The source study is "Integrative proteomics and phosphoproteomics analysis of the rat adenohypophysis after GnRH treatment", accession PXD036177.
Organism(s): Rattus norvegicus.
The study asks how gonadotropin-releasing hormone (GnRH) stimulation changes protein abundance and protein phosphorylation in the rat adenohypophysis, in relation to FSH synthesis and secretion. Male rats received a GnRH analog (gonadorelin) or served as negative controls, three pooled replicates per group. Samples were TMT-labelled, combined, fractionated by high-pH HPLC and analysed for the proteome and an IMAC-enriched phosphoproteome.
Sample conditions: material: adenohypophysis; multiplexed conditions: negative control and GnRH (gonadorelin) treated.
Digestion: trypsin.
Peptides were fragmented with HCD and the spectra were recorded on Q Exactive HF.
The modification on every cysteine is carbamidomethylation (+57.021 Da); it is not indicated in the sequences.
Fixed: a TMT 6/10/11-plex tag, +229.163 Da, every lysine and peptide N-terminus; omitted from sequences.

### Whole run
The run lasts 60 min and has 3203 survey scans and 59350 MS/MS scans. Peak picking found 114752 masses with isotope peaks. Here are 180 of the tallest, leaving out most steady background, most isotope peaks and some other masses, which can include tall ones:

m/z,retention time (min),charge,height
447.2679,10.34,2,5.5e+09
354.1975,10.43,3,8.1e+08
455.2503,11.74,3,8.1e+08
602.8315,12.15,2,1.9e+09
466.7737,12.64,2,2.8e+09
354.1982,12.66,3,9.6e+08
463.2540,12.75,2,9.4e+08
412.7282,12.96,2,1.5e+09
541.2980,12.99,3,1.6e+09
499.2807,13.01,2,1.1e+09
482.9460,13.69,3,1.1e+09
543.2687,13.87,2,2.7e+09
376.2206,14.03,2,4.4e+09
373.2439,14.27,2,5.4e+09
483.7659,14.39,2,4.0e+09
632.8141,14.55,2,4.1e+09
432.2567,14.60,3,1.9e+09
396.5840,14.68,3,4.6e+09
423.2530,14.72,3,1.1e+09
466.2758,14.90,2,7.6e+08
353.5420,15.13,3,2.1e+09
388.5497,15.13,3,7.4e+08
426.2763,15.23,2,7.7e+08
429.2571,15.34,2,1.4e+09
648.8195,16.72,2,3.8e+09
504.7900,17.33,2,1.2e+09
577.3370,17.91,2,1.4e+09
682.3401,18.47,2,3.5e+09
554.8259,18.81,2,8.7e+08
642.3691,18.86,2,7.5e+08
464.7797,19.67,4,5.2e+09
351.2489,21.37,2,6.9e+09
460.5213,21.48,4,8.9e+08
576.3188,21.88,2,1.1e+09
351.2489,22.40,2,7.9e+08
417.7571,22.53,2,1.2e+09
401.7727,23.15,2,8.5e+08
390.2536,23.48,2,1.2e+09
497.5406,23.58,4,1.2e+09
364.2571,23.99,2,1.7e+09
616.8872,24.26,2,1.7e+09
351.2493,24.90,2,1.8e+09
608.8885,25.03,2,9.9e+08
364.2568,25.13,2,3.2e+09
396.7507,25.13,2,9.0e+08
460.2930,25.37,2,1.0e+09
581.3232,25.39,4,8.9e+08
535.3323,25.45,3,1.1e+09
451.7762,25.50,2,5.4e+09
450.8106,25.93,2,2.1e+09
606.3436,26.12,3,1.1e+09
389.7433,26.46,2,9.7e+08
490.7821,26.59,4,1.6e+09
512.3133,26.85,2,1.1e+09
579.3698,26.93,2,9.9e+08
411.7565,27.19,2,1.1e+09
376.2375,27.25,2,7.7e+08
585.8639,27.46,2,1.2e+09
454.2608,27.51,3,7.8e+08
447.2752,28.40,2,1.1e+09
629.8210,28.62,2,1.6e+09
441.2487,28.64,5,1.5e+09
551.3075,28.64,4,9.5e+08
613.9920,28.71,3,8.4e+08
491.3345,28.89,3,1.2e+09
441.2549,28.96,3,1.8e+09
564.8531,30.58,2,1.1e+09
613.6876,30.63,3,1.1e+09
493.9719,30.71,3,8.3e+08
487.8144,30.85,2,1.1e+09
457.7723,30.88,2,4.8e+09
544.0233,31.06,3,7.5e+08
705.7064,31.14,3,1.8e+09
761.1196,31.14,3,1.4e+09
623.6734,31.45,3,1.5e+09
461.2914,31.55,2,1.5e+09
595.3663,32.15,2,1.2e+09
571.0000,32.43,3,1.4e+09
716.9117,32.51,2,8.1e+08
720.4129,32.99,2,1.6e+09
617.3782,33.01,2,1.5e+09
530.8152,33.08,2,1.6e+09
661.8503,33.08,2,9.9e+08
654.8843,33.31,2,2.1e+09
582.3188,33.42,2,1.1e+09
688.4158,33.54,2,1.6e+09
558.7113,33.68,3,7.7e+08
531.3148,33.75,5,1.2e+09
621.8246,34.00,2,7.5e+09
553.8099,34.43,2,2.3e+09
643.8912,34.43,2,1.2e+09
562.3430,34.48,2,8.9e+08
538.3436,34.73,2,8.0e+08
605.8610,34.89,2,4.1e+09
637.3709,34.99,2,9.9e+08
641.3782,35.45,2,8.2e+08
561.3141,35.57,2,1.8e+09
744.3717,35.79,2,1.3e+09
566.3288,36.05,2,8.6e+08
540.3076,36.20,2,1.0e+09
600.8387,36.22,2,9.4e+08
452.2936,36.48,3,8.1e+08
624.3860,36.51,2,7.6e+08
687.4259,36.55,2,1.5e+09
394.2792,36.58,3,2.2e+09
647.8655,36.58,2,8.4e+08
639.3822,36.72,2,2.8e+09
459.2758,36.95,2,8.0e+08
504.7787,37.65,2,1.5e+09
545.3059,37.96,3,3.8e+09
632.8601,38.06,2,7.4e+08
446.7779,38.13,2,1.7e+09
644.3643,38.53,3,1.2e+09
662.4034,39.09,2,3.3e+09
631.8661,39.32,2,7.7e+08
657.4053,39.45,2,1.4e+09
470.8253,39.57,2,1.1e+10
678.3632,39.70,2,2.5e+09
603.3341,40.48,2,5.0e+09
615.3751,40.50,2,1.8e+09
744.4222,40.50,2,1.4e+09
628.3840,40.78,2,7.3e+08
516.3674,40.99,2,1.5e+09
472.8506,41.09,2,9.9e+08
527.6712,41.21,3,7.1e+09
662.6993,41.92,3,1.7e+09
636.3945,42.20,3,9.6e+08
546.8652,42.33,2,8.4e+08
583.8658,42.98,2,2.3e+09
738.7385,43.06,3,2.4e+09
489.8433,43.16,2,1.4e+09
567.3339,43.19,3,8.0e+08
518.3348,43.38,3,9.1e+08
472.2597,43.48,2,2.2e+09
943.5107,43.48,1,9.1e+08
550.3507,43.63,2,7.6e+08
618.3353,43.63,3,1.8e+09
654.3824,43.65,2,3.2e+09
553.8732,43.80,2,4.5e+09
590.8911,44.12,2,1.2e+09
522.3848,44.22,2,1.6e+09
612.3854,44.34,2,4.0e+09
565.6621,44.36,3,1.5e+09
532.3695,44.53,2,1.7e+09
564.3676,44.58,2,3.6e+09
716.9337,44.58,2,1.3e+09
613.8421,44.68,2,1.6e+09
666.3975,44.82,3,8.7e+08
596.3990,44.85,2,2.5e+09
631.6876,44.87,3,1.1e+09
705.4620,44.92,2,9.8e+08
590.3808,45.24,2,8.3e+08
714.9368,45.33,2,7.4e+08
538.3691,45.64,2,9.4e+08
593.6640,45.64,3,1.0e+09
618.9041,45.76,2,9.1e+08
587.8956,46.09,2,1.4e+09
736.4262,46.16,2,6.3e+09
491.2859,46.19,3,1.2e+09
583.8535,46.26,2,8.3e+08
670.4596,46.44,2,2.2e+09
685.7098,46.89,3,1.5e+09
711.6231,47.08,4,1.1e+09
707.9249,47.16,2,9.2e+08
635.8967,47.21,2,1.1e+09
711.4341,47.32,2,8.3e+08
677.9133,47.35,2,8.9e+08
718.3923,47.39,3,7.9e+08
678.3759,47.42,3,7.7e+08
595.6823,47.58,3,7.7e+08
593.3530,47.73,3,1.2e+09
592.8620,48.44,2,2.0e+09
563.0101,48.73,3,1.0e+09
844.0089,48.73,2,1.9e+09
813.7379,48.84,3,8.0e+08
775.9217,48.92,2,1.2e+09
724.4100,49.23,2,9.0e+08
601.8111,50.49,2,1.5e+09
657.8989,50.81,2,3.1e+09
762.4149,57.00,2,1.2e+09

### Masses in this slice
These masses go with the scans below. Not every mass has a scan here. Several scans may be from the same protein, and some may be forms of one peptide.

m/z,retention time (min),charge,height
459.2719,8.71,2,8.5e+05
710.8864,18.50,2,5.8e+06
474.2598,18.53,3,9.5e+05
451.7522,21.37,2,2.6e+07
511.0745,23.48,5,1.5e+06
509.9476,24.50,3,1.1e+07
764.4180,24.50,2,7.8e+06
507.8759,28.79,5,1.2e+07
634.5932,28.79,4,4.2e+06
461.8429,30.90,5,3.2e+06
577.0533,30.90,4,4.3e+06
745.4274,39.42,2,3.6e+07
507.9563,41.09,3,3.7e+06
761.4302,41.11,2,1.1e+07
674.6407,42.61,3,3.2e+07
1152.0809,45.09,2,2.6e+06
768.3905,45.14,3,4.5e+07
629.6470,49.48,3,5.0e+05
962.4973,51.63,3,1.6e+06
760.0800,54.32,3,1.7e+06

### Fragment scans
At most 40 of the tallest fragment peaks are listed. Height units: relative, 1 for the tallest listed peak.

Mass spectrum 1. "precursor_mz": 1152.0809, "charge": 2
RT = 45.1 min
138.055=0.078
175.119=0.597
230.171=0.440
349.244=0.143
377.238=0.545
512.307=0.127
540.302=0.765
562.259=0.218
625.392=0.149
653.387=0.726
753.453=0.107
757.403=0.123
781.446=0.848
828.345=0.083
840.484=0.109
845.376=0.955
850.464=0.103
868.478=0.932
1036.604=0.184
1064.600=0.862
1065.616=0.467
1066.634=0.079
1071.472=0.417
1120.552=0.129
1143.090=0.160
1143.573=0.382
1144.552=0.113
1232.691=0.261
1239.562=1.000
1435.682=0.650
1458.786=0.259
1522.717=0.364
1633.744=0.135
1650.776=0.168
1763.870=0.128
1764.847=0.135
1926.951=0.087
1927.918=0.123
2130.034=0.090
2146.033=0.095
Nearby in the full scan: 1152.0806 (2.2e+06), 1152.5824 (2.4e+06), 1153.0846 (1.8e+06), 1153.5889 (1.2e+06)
Possible identities:
#1 FYIQSPVPAPEPGENTGDR, very high, 99%
Protein: Laminin subunit alpha-5 (Lama5, F1MAN8)
What each peak is:
y1	175.119
intact tag	230.171
a1	349.244
b1	377.238
a2	512.307
b2	540.302
y5	562.259
a3	625.392
b3	653.387
a4	753.453
b4	781.446
y8-17	828.345
a5	840.484
y8	845.376
b5-18	850.464
b5	868.478
a7	1036.604
b7	1064.600
y10	1071.472
prec-17(2+)	1143.573
b9	1232.691
y12	1239.562
y14	1435.682
b11	1458.786
y15	1522.717
y16-17	1633.744
y16	1650.776
y17	1763.870

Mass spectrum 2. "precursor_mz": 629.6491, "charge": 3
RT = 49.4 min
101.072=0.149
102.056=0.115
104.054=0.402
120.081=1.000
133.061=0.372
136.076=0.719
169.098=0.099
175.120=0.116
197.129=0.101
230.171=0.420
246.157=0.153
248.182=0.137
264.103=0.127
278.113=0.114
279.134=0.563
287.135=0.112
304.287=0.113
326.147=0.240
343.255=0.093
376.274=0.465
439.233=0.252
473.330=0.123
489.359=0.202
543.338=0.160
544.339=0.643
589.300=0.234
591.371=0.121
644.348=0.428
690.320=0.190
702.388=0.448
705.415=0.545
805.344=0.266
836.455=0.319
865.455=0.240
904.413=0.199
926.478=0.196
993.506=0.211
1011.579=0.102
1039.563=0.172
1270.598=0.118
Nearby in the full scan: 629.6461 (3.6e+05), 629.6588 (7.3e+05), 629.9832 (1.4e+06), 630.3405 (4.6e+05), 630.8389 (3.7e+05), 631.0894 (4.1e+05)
Possible identities:
#1 TFLNMFVDSNQDAR, very high, 99%
Protein: Mediator of RNA polymerase II transcription subunit 14 (Med14, D4A020)
What each peak is:
immonium Q	101.072
immonium M	104.054
immonium F	120.081
y1	175.120
intact tag	230.171
y2	246.157
b3	591.371
y6	690.320
b4	705.415
y7	805.344
b5	836.455
y8	904.413

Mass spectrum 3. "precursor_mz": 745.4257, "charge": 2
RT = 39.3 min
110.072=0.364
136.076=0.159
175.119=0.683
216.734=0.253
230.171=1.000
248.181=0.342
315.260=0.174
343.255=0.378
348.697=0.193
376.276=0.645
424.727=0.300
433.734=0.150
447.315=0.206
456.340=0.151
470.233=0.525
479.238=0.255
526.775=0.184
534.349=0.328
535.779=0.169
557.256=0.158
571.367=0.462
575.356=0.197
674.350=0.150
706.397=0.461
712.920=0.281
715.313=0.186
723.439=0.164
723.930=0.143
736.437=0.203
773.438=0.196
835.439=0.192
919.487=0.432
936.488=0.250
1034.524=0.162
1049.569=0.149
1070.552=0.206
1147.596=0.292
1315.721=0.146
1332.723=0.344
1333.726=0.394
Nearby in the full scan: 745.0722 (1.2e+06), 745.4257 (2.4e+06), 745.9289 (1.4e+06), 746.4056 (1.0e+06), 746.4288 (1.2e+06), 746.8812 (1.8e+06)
Possible identities:
#1 LLDNTESTLVR, very high, 99%
Protein: Laminin subunit alpha-5 (Lama5, F1MAN8)
What each peak is:
y1	175.119
intact tag	230.171
a1	315.260
b1	343.255
b2	456.340
b3	571.367
y5	575.356
y8	919.487
y9	1034.524
y10	1147.596
b10	1315.721
Likely co-fragmented peptide: HSLECTLILTEGDSAK [z=3] - y1 376.276, y2 447.315, y3 534.349, y5 706.397, y6 835.439, y7 936.488, y8 1049.569, b7 1070.552

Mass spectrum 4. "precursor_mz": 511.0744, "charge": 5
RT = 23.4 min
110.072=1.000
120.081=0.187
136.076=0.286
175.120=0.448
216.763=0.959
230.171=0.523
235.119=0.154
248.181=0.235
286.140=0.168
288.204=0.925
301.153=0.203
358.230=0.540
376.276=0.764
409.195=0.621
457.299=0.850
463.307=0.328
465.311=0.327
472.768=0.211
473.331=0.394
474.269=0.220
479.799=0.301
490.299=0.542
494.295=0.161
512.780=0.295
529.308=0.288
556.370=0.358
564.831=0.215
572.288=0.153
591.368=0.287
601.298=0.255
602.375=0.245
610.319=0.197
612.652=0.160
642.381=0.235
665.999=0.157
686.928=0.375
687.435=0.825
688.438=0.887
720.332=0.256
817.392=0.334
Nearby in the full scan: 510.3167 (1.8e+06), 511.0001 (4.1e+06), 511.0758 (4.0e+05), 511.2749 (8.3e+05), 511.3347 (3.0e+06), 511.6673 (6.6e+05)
Possible identities:
#1 QVVPHEHRPEM[Oxidation]ELLHADLR, high, 90%
Protein: Laminin subunit alpha-5 (Lama5, F1MAN8)
What each peak is:
immonium H	110.072
y1	175.120
intact tag	230.171
y2	288.204
b1	358.230
b2	457.299
y4	474.269
b3	556.370
b12(3+)	572.288
y16(3+)	665.999

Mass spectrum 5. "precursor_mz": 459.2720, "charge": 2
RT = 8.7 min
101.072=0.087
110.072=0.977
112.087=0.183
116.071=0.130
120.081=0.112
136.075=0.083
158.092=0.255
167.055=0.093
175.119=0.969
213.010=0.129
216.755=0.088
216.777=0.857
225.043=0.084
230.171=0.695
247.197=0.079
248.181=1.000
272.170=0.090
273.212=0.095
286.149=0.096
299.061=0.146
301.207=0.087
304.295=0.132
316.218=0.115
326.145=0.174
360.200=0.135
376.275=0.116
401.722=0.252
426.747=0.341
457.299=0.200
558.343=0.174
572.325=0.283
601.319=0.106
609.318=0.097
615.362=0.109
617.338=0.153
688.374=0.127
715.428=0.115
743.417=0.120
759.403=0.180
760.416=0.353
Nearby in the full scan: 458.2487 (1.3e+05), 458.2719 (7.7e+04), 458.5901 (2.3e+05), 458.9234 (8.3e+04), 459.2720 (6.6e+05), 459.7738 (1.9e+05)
Possible identities:
#1 AGVTGQR, high, 95%
Protein: Laminin subunit alpha-5 (Lama5, F1MAN8)
What each peak is:
immonium Q	101.072
immonium R-17	112.087
y1-17	158.092
y1	175.119
intact tag	230.171
a1	273.212
y2-17	286.149
b1	301.207
y3	360.200
b3	457.299
b4	558.343
b5	615.362
y6	617.338
a6	715.428
b6	743.417

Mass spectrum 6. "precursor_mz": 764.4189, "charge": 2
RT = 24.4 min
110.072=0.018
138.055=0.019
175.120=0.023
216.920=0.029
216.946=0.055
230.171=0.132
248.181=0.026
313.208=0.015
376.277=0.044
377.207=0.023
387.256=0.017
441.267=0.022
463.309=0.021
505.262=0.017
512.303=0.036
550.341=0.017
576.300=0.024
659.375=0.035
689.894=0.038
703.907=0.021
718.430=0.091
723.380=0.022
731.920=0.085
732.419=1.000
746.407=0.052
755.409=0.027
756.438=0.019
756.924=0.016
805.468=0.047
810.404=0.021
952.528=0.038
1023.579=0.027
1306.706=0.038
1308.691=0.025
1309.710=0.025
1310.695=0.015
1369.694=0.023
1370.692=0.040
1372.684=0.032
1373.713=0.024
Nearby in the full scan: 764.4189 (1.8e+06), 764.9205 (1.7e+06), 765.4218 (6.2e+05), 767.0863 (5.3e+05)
Possible identities:
#1 M[Oxidation]QAFSPASSK, very high, 99%
Protein: Laminin subunit alpha-5 (Lama5, F1MAN8)
What each peak is:
intact tag	230.171
y1	376.277
b1	377.207
b2-64	441.267
y2	463.309
b2	505.262
b3-64	512.303
y3	550.341
b3	576.300
b4-64	659.375
y5	718.430
b4	723.380
prec-64(2+)	732.419
b5-64	746.407
prec-18(2+)	755.409
y6	805.468
b5	810.404
y7	952.528
y8	1023.579

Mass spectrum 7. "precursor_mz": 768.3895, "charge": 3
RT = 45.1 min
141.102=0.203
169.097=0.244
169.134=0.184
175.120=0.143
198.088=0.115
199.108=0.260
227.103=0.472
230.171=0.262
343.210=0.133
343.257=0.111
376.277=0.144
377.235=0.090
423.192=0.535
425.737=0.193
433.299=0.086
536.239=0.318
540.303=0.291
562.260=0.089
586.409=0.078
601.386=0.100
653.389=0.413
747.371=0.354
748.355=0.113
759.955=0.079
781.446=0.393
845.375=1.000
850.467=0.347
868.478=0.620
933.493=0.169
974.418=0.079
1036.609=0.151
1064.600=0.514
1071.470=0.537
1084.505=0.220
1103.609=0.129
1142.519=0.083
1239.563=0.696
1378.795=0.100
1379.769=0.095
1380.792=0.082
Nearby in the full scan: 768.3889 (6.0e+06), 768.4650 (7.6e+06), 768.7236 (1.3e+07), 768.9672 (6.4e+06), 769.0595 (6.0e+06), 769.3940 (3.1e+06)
The same neutral mass as scan 1, at another charge and at about the same time. Recurring here: scan 1's b4, b5, b7, y1, y5, y8, y10 and y12.
Possible identities:
#1 FYIQSPVPAPEPGENTGDR, very high, 99%
Protein: Laminin subunit alpha-5 (Lama5, F1MAN8)
What each peak is:
int(PA-28)	141.102
int(PA)	169.097
y1	175.120
int(PE-28)	199.108
int(PE)	227.103
intact tag	230.171
y8(2+)	423.192
y10(2+)	536.239
b2	540.303
y5	562.260
b3	653.389
b4	781.446
y8	845.375
b5-18	850.467
b5	868.478
y9	974.418
a7	1036.609
b7	1064.600
y10	1071.470
y11	1142.519
y12	1239.563

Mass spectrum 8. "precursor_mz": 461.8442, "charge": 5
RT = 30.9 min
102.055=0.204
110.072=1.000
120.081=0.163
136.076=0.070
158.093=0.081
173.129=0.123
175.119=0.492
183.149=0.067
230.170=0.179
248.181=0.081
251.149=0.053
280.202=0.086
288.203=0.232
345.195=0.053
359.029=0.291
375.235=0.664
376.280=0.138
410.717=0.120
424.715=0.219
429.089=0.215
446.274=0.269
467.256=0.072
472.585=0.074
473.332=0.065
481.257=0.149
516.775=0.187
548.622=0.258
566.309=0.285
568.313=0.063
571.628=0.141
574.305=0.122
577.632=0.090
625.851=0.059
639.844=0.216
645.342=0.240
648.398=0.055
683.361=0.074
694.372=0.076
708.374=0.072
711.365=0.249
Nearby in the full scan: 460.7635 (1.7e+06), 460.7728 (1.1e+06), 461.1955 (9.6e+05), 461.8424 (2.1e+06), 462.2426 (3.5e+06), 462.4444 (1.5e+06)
Possible identities:
#1 DTQHHLAVFHLDSEASIR, very high, 99%
Protein: Laminin subunit alpha-5 (Lama5, F1MAN8)
What each peak is:
immonium E	102.055
immonium H	110.072
immonium F	120.081
y1-17	158.093
y1	175.119
intact tag	230.170
int(HL)	251.149
y2	288.203
b1	345.195
y3	375.235
b5(2+)	424.715
y4	446.274
b10(3+)	472.585
b6(2+)	481.257
b7(2+)	516.775
b12(3+)	548.622
b8(2+)	566.309
b3	574.305
b13(3+)	577.632
b9(2+)	639.844
b10(2+)	708.374
b4	711.365

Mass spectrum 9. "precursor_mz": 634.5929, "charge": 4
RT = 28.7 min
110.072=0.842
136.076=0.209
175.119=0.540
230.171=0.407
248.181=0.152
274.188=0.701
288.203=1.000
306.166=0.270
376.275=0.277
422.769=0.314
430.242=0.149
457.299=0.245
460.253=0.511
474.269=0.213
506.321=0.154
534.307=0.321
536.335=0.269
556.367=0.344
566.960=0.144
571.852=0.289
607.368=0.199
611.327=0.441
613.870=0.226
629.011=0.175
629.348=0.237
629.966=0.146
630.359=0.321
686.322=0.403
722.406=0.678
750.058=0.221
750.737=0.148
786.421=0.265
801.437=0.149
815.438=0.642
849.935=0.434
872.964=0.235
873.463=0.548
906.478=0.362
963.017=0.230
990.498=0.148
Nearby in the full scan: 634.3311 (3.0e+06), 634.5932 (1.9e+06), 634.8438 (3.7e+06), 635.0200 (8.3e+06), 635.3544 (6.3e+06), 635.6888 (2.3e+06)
Relative to scan 4, this peptide measures about 15.99 Da lighter. The peaks in common include scan 4's b2, b3, y1, y2 and y4. Moved by the same mass, divided by the ion's charge: scan 4's b12(3+) to 566.960.
Possible identities:
#1 QVVPHEHRPEMELLHADLR, high, 90%
Protein: Laminin subunit alpha-5 (Lama5, F1MAN8)
What each peak is:
immonium H	110.072
y1	175.119
intact tag	230.171
y2	288.203
y5(2+)	306.166
b2	457.299
y4	474.269
b3	556.367
b12(3+)	566.960
y5	611.327
b17(3+)	750.058
b12(2+)	849.935
b13(2+)	906.478
b14(2+)	963.017
y16(2+)	990.498

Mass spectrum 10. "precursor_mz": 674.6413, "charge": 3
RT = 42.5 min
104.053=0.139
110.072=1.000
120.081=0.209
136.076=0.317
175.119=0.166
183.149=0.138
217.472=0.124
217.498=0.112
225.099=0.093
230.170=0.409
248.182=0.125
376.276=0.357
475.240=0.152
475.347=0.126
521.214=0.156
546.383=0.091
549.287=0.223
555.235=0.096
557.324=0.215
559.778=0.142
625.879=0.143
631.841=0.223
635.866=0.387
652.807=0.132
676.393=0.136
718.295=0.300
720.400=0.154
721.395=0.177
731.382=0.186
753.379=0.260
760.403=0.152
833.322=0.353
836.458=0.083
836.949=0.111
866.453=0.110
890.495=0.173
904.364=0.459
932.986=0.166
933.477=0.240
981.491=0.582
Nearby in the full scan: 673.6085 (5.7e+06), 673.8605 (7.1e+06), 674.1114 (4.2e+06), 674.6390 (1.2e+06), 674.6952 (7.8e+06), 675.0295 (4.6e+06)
Possible identities:
#1 DGFFGLDHADYYGCR, very high, 99%
Protein: Laminin subunit alpha-5 (Lama5, F1MAN8)
What each peak is:
immonium H	110.072
immonium F	120.081
immonium Y	136.076
y1	175.119
intact tag	230.170
y8(2+)	521.214
b3	549.287
y4	555.235
b8(2+)	559.778
b10(2+)	652.807
y5	718.295
b5	753.379
y6	833.322
b6	866.453
y7	904.364
b7	981.491

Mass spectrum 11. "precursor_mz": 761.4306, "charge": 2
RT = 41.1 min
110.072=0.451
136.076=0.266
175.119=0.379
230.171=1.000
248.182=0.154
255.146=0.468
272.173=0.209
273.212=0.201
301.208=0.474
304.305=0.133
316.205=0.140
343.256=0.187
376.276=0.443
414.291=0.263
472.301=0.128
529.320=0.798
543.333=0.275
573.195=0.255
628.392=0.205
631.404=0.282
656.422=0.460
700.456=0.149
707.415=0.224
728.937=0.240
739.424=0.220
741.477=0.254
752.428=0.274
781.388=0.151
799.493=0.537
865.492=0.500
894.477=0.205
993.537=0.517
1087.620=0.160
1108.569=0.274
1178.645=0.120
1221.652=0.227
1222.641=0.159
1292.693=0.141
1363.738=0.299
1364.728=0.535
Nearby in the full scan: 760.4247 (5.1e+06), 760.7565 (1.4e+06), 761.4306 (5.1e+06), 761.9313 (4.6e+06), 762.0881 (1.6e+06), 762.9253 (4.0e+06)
Possible identities:
#1 AIDVLTTGSYPR, very high, 99%
Protein: Mediator of RNA polymerase II transcription subunit 14 (Med14, D4A020)
What each peak is:
immonium Y	136.076
y1	175.119
intact tag	230.171
y2-17	255.146
y2	272.173
a1	273.212
b1	301.208
b2	414.291
b3	529.320
b4	628.392
b5	741.477
prec-18(2+)	752.428
y7	781.388
y8	894.477
y9	993.537
b9	1087.620
y10	1108.569
y11	1221.652

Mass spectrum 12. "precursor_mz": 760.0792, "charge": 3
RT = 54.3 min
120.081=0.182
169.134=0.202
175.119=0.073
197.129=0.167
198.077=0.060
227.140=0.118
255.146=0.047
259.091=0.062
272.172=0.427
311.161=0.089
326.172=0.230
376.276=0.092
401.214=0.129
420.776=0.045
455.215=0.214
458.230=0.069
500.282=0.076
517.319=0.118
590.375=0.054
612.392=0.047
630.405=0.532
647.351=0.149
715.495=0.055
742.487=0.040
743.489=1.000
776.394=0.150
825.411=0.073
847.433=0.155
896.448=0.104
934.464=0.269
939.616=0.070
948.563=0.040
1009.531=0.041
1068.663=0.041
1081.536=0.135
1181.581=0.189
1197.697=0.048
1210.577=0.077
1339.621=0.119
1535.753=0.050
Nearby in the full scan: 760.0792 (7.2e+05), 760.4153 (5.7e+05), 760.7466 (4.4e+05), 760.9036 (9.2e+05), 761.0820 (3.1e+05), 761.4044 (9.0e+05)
Possible identities:
#1 SVTLIPVEEFSAEFVEPR, very high, 99%
Protein: Laminin subunit alpha-5 (Lama5, F1MAN8)
What each peak is:
immonium F	120.081
int(PV-28)	169.134
y1	175.119
int(PV)	197.129
y2-17	255.146
int(EE)	259.091
y2	272.172
int(PVE)	326.172
y3	401.214
int(PVEE)	455.215
y4	500.282
b3	517.319
b4-18	612.392
b4	630.405
y5	647.351
a5	715.495
b5	743.489
y6	776.394
y7	847.433
y8	934.464
b7	939.616
b8	1068.663
y9	1081.536
b9	1197.697
y10	1210.577
y11	1339.621
y13	1535.753

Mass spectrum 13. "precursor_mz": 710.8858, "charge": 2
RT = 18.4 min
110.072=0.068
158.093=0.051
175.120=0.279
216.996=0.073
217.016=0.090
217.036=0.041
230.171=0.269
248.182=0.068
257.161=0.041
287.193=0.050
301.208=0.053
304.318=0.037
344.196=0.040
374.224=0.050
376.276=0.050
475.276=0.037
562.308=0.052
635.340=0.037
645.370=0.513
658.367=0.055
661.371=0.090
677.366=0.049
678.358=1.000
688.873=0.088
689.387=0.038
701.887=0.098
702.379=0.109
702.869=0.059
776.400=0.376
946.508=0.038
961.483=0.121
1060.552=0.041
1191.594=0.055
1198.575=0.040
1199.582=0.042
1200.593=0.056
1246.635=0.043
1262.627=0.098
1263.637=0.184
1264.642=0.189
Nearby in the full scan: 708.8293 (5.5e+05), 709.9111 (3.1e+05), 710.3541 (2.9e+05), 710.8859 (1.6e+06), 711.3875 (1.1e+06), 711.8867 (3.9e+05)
Possible identities:
#1 GSTSVN[Deamidated]GQVSVR, very high, 99%
Protein: Laminin subunit alpha-5 (Lama5, F1MAN8)
What each peak is:
y1-17	158.093
y1	175.120
intact tag	230.171
y2-17	257.161
b1	287.193
y3-17	344.196
b2	374.224
b3	475.276
b4	562.308
y6	645.370
b5	661.371
prec-18(2+)	701.887
prec-17(2+)	702.379
b6	776.400
y9	946.508
b8	961.483
b9	1060.552
b11	1246.635

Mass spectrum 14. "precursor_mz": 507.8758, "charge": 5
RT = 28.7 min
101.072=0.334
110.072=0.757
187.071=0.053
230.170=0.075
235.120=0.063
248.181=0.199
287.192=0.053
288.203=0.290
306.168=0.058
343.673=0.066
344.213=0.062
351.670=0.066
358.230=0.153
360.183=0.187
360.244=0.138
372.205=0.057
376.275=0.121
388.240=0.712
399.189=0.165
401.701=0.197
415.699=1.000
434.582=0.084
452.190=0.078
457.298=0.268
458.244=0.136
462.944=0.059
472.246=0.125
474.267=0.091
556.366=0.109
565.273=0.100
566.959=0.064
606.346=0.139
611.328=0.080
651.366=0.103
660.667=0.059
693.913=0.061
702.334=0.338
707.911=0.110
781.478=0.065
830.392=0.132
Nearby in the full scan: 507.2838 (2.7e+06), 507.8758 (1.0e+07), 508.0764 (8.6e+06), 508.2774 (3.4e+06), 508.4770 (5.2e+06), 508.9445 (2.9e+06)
Same neutral mass as scan 9, in a different charge state and at about the same time. Shared peaks include that scan's b2, b3, b12(3+), y2, y4, y5 and y5(2+).
Possible identities:
#1 QVVPHEHRPEMELLHADLR, high, 90%
Protein: Laminin subunit alpha-5 (Lama5, F1MAN8)
What each peak is:
immonium Q	101.072
immonium H	110.072
intact tag	230.170
y2	288.203
y5(2+)	306.168
b1	358.230
b2	457.298
y4	474.267
b3	556.366
b12(3+)	566.959
y5	611.328
y16(3+)	660.667

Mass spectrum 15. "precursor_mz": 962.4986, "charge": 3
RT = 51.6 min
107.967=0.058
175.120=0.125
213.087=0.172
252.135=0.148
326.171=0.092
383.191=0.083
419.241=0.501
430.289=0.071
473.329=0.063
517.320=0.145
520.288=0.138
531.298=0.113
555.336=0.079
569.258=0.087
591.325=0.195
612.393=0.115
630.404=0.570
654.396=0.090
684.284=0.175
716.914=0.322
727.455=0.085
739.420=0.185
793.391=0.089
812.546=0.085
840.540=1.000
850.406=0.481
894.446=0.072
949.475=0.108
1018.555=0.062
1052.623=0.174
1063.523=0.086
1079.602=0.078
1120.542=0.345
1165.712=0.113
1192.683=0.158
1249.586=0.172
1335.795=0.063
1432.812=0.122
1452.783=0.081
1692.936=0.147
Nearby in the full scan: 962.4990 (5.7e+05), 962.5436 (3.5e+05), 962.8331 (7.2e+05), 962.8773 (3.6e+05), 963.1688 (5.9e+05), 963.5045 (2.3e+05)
Possible identities:
#1 TVSLPLPDLGADDLEGNVGSDATPFR, very high, 99%
Protein: tRNA (adenine(58)-N(1))-methyltransferase catalytic subunit TRMT61A (Trmt61a, Q6AY46)
What each peak is:
y1	175.120
int(PD)	213.087
y4-17(2+)	252.135
int(LPD)	326.171
int(PDLG)	383.191
y3	419.241
b2	430.289
b3	517.320
y4	520.288
int(PDLGAD)	569.258
y5	591.325
b4-18	612.393
b4	630.404
b5	727.455
y7	793.391
a6	812.546
b6	840.540
y8	850.406
y9	949.475
b8	1052.623
y10	1063.523
y11	1120.542
b9	1165.712
y12	1249.586
Likely co-fragmented peptide: VPEPSPATALPYPPLEATGLPSVVPR [z=3] - b3 555.336, y6 654.396, b5 739.420, b9 1079.602, b10 1192.683, y14 1432.812, y16 1692.936

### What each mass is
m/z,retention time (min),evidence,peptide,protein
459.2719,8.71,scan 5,AGVTGQR,Lama5
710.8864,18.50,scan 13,GSTSVN[Deamidated]GQVSVR,Lama5
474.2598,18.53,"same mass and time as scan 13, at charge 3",GSTSVN[Deamidated]GQVSVR,Lama5
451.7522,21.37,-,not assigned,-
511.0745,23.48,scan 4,QVVPHEHRPEM[Oxidation]ELLHADLR,Lama5
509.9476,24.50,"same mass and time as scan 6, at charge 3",M[Oxidation]QAFSPASSK,Lama5
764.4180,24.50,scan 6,M[Oxidation]QAFSPASSK,Lama5
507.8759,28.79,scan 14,QVVPHEHRPEMELLHADLR,Lama5
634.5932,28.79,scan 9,QVVPHEHRPEMELLHADLR,Lama5
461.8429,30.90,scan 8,DTQHHLAVFHLDSEASIR,Lama5
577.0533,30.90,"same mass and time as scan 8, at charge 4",DTQHHLAVFHLDSEASIR,Lama5
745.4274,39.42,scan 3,LLDNTESTLVR,Lama5
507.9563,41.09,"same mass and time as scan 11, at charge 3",AIDVLTTGSYPR,Med14
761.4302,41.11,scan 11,AIDVLTTGSYPR,Med14
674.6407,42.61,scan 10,DGFFGLDHADYYGCR,Lama5
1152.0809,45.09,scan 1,FYIQSPVPAPEPGENTGDR,Lama5
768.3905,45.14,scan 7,FYIQSPVPAPEPGENTGDR,Lama5
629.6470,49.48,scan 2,TFLNMFVDSNQDAR,Med14
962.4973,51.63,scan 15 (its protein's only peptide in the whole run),TVSLPLPDLGADDLEGNVGSDATPFR,Trmt61a (rests on one peptide)
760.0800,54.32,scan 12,SVTLIPVEEFSAEFVEPR,Lama5

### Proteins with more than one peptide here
- Scans 1, 3, 4, 5, 6, 7, 8, 9, 10, 12, 13 and 14: 9 peptides of Laminin subunit alpha-5 (Lama5, F1MAN8). These scans cover residues 817-831, 942-953, 1161-1178, 1190-1207, 1665-1683, 2045-2051, 2265-2275, 2470-2479 and 2762-2780 of its 3713 residues.
- Scans 2 and 11: 2 peptides of Mediator of RNA polymerase II transcription subunit 14 (Med14, D4A020). These scans cover residues 163-174 and 967-980 of its 1459 residues.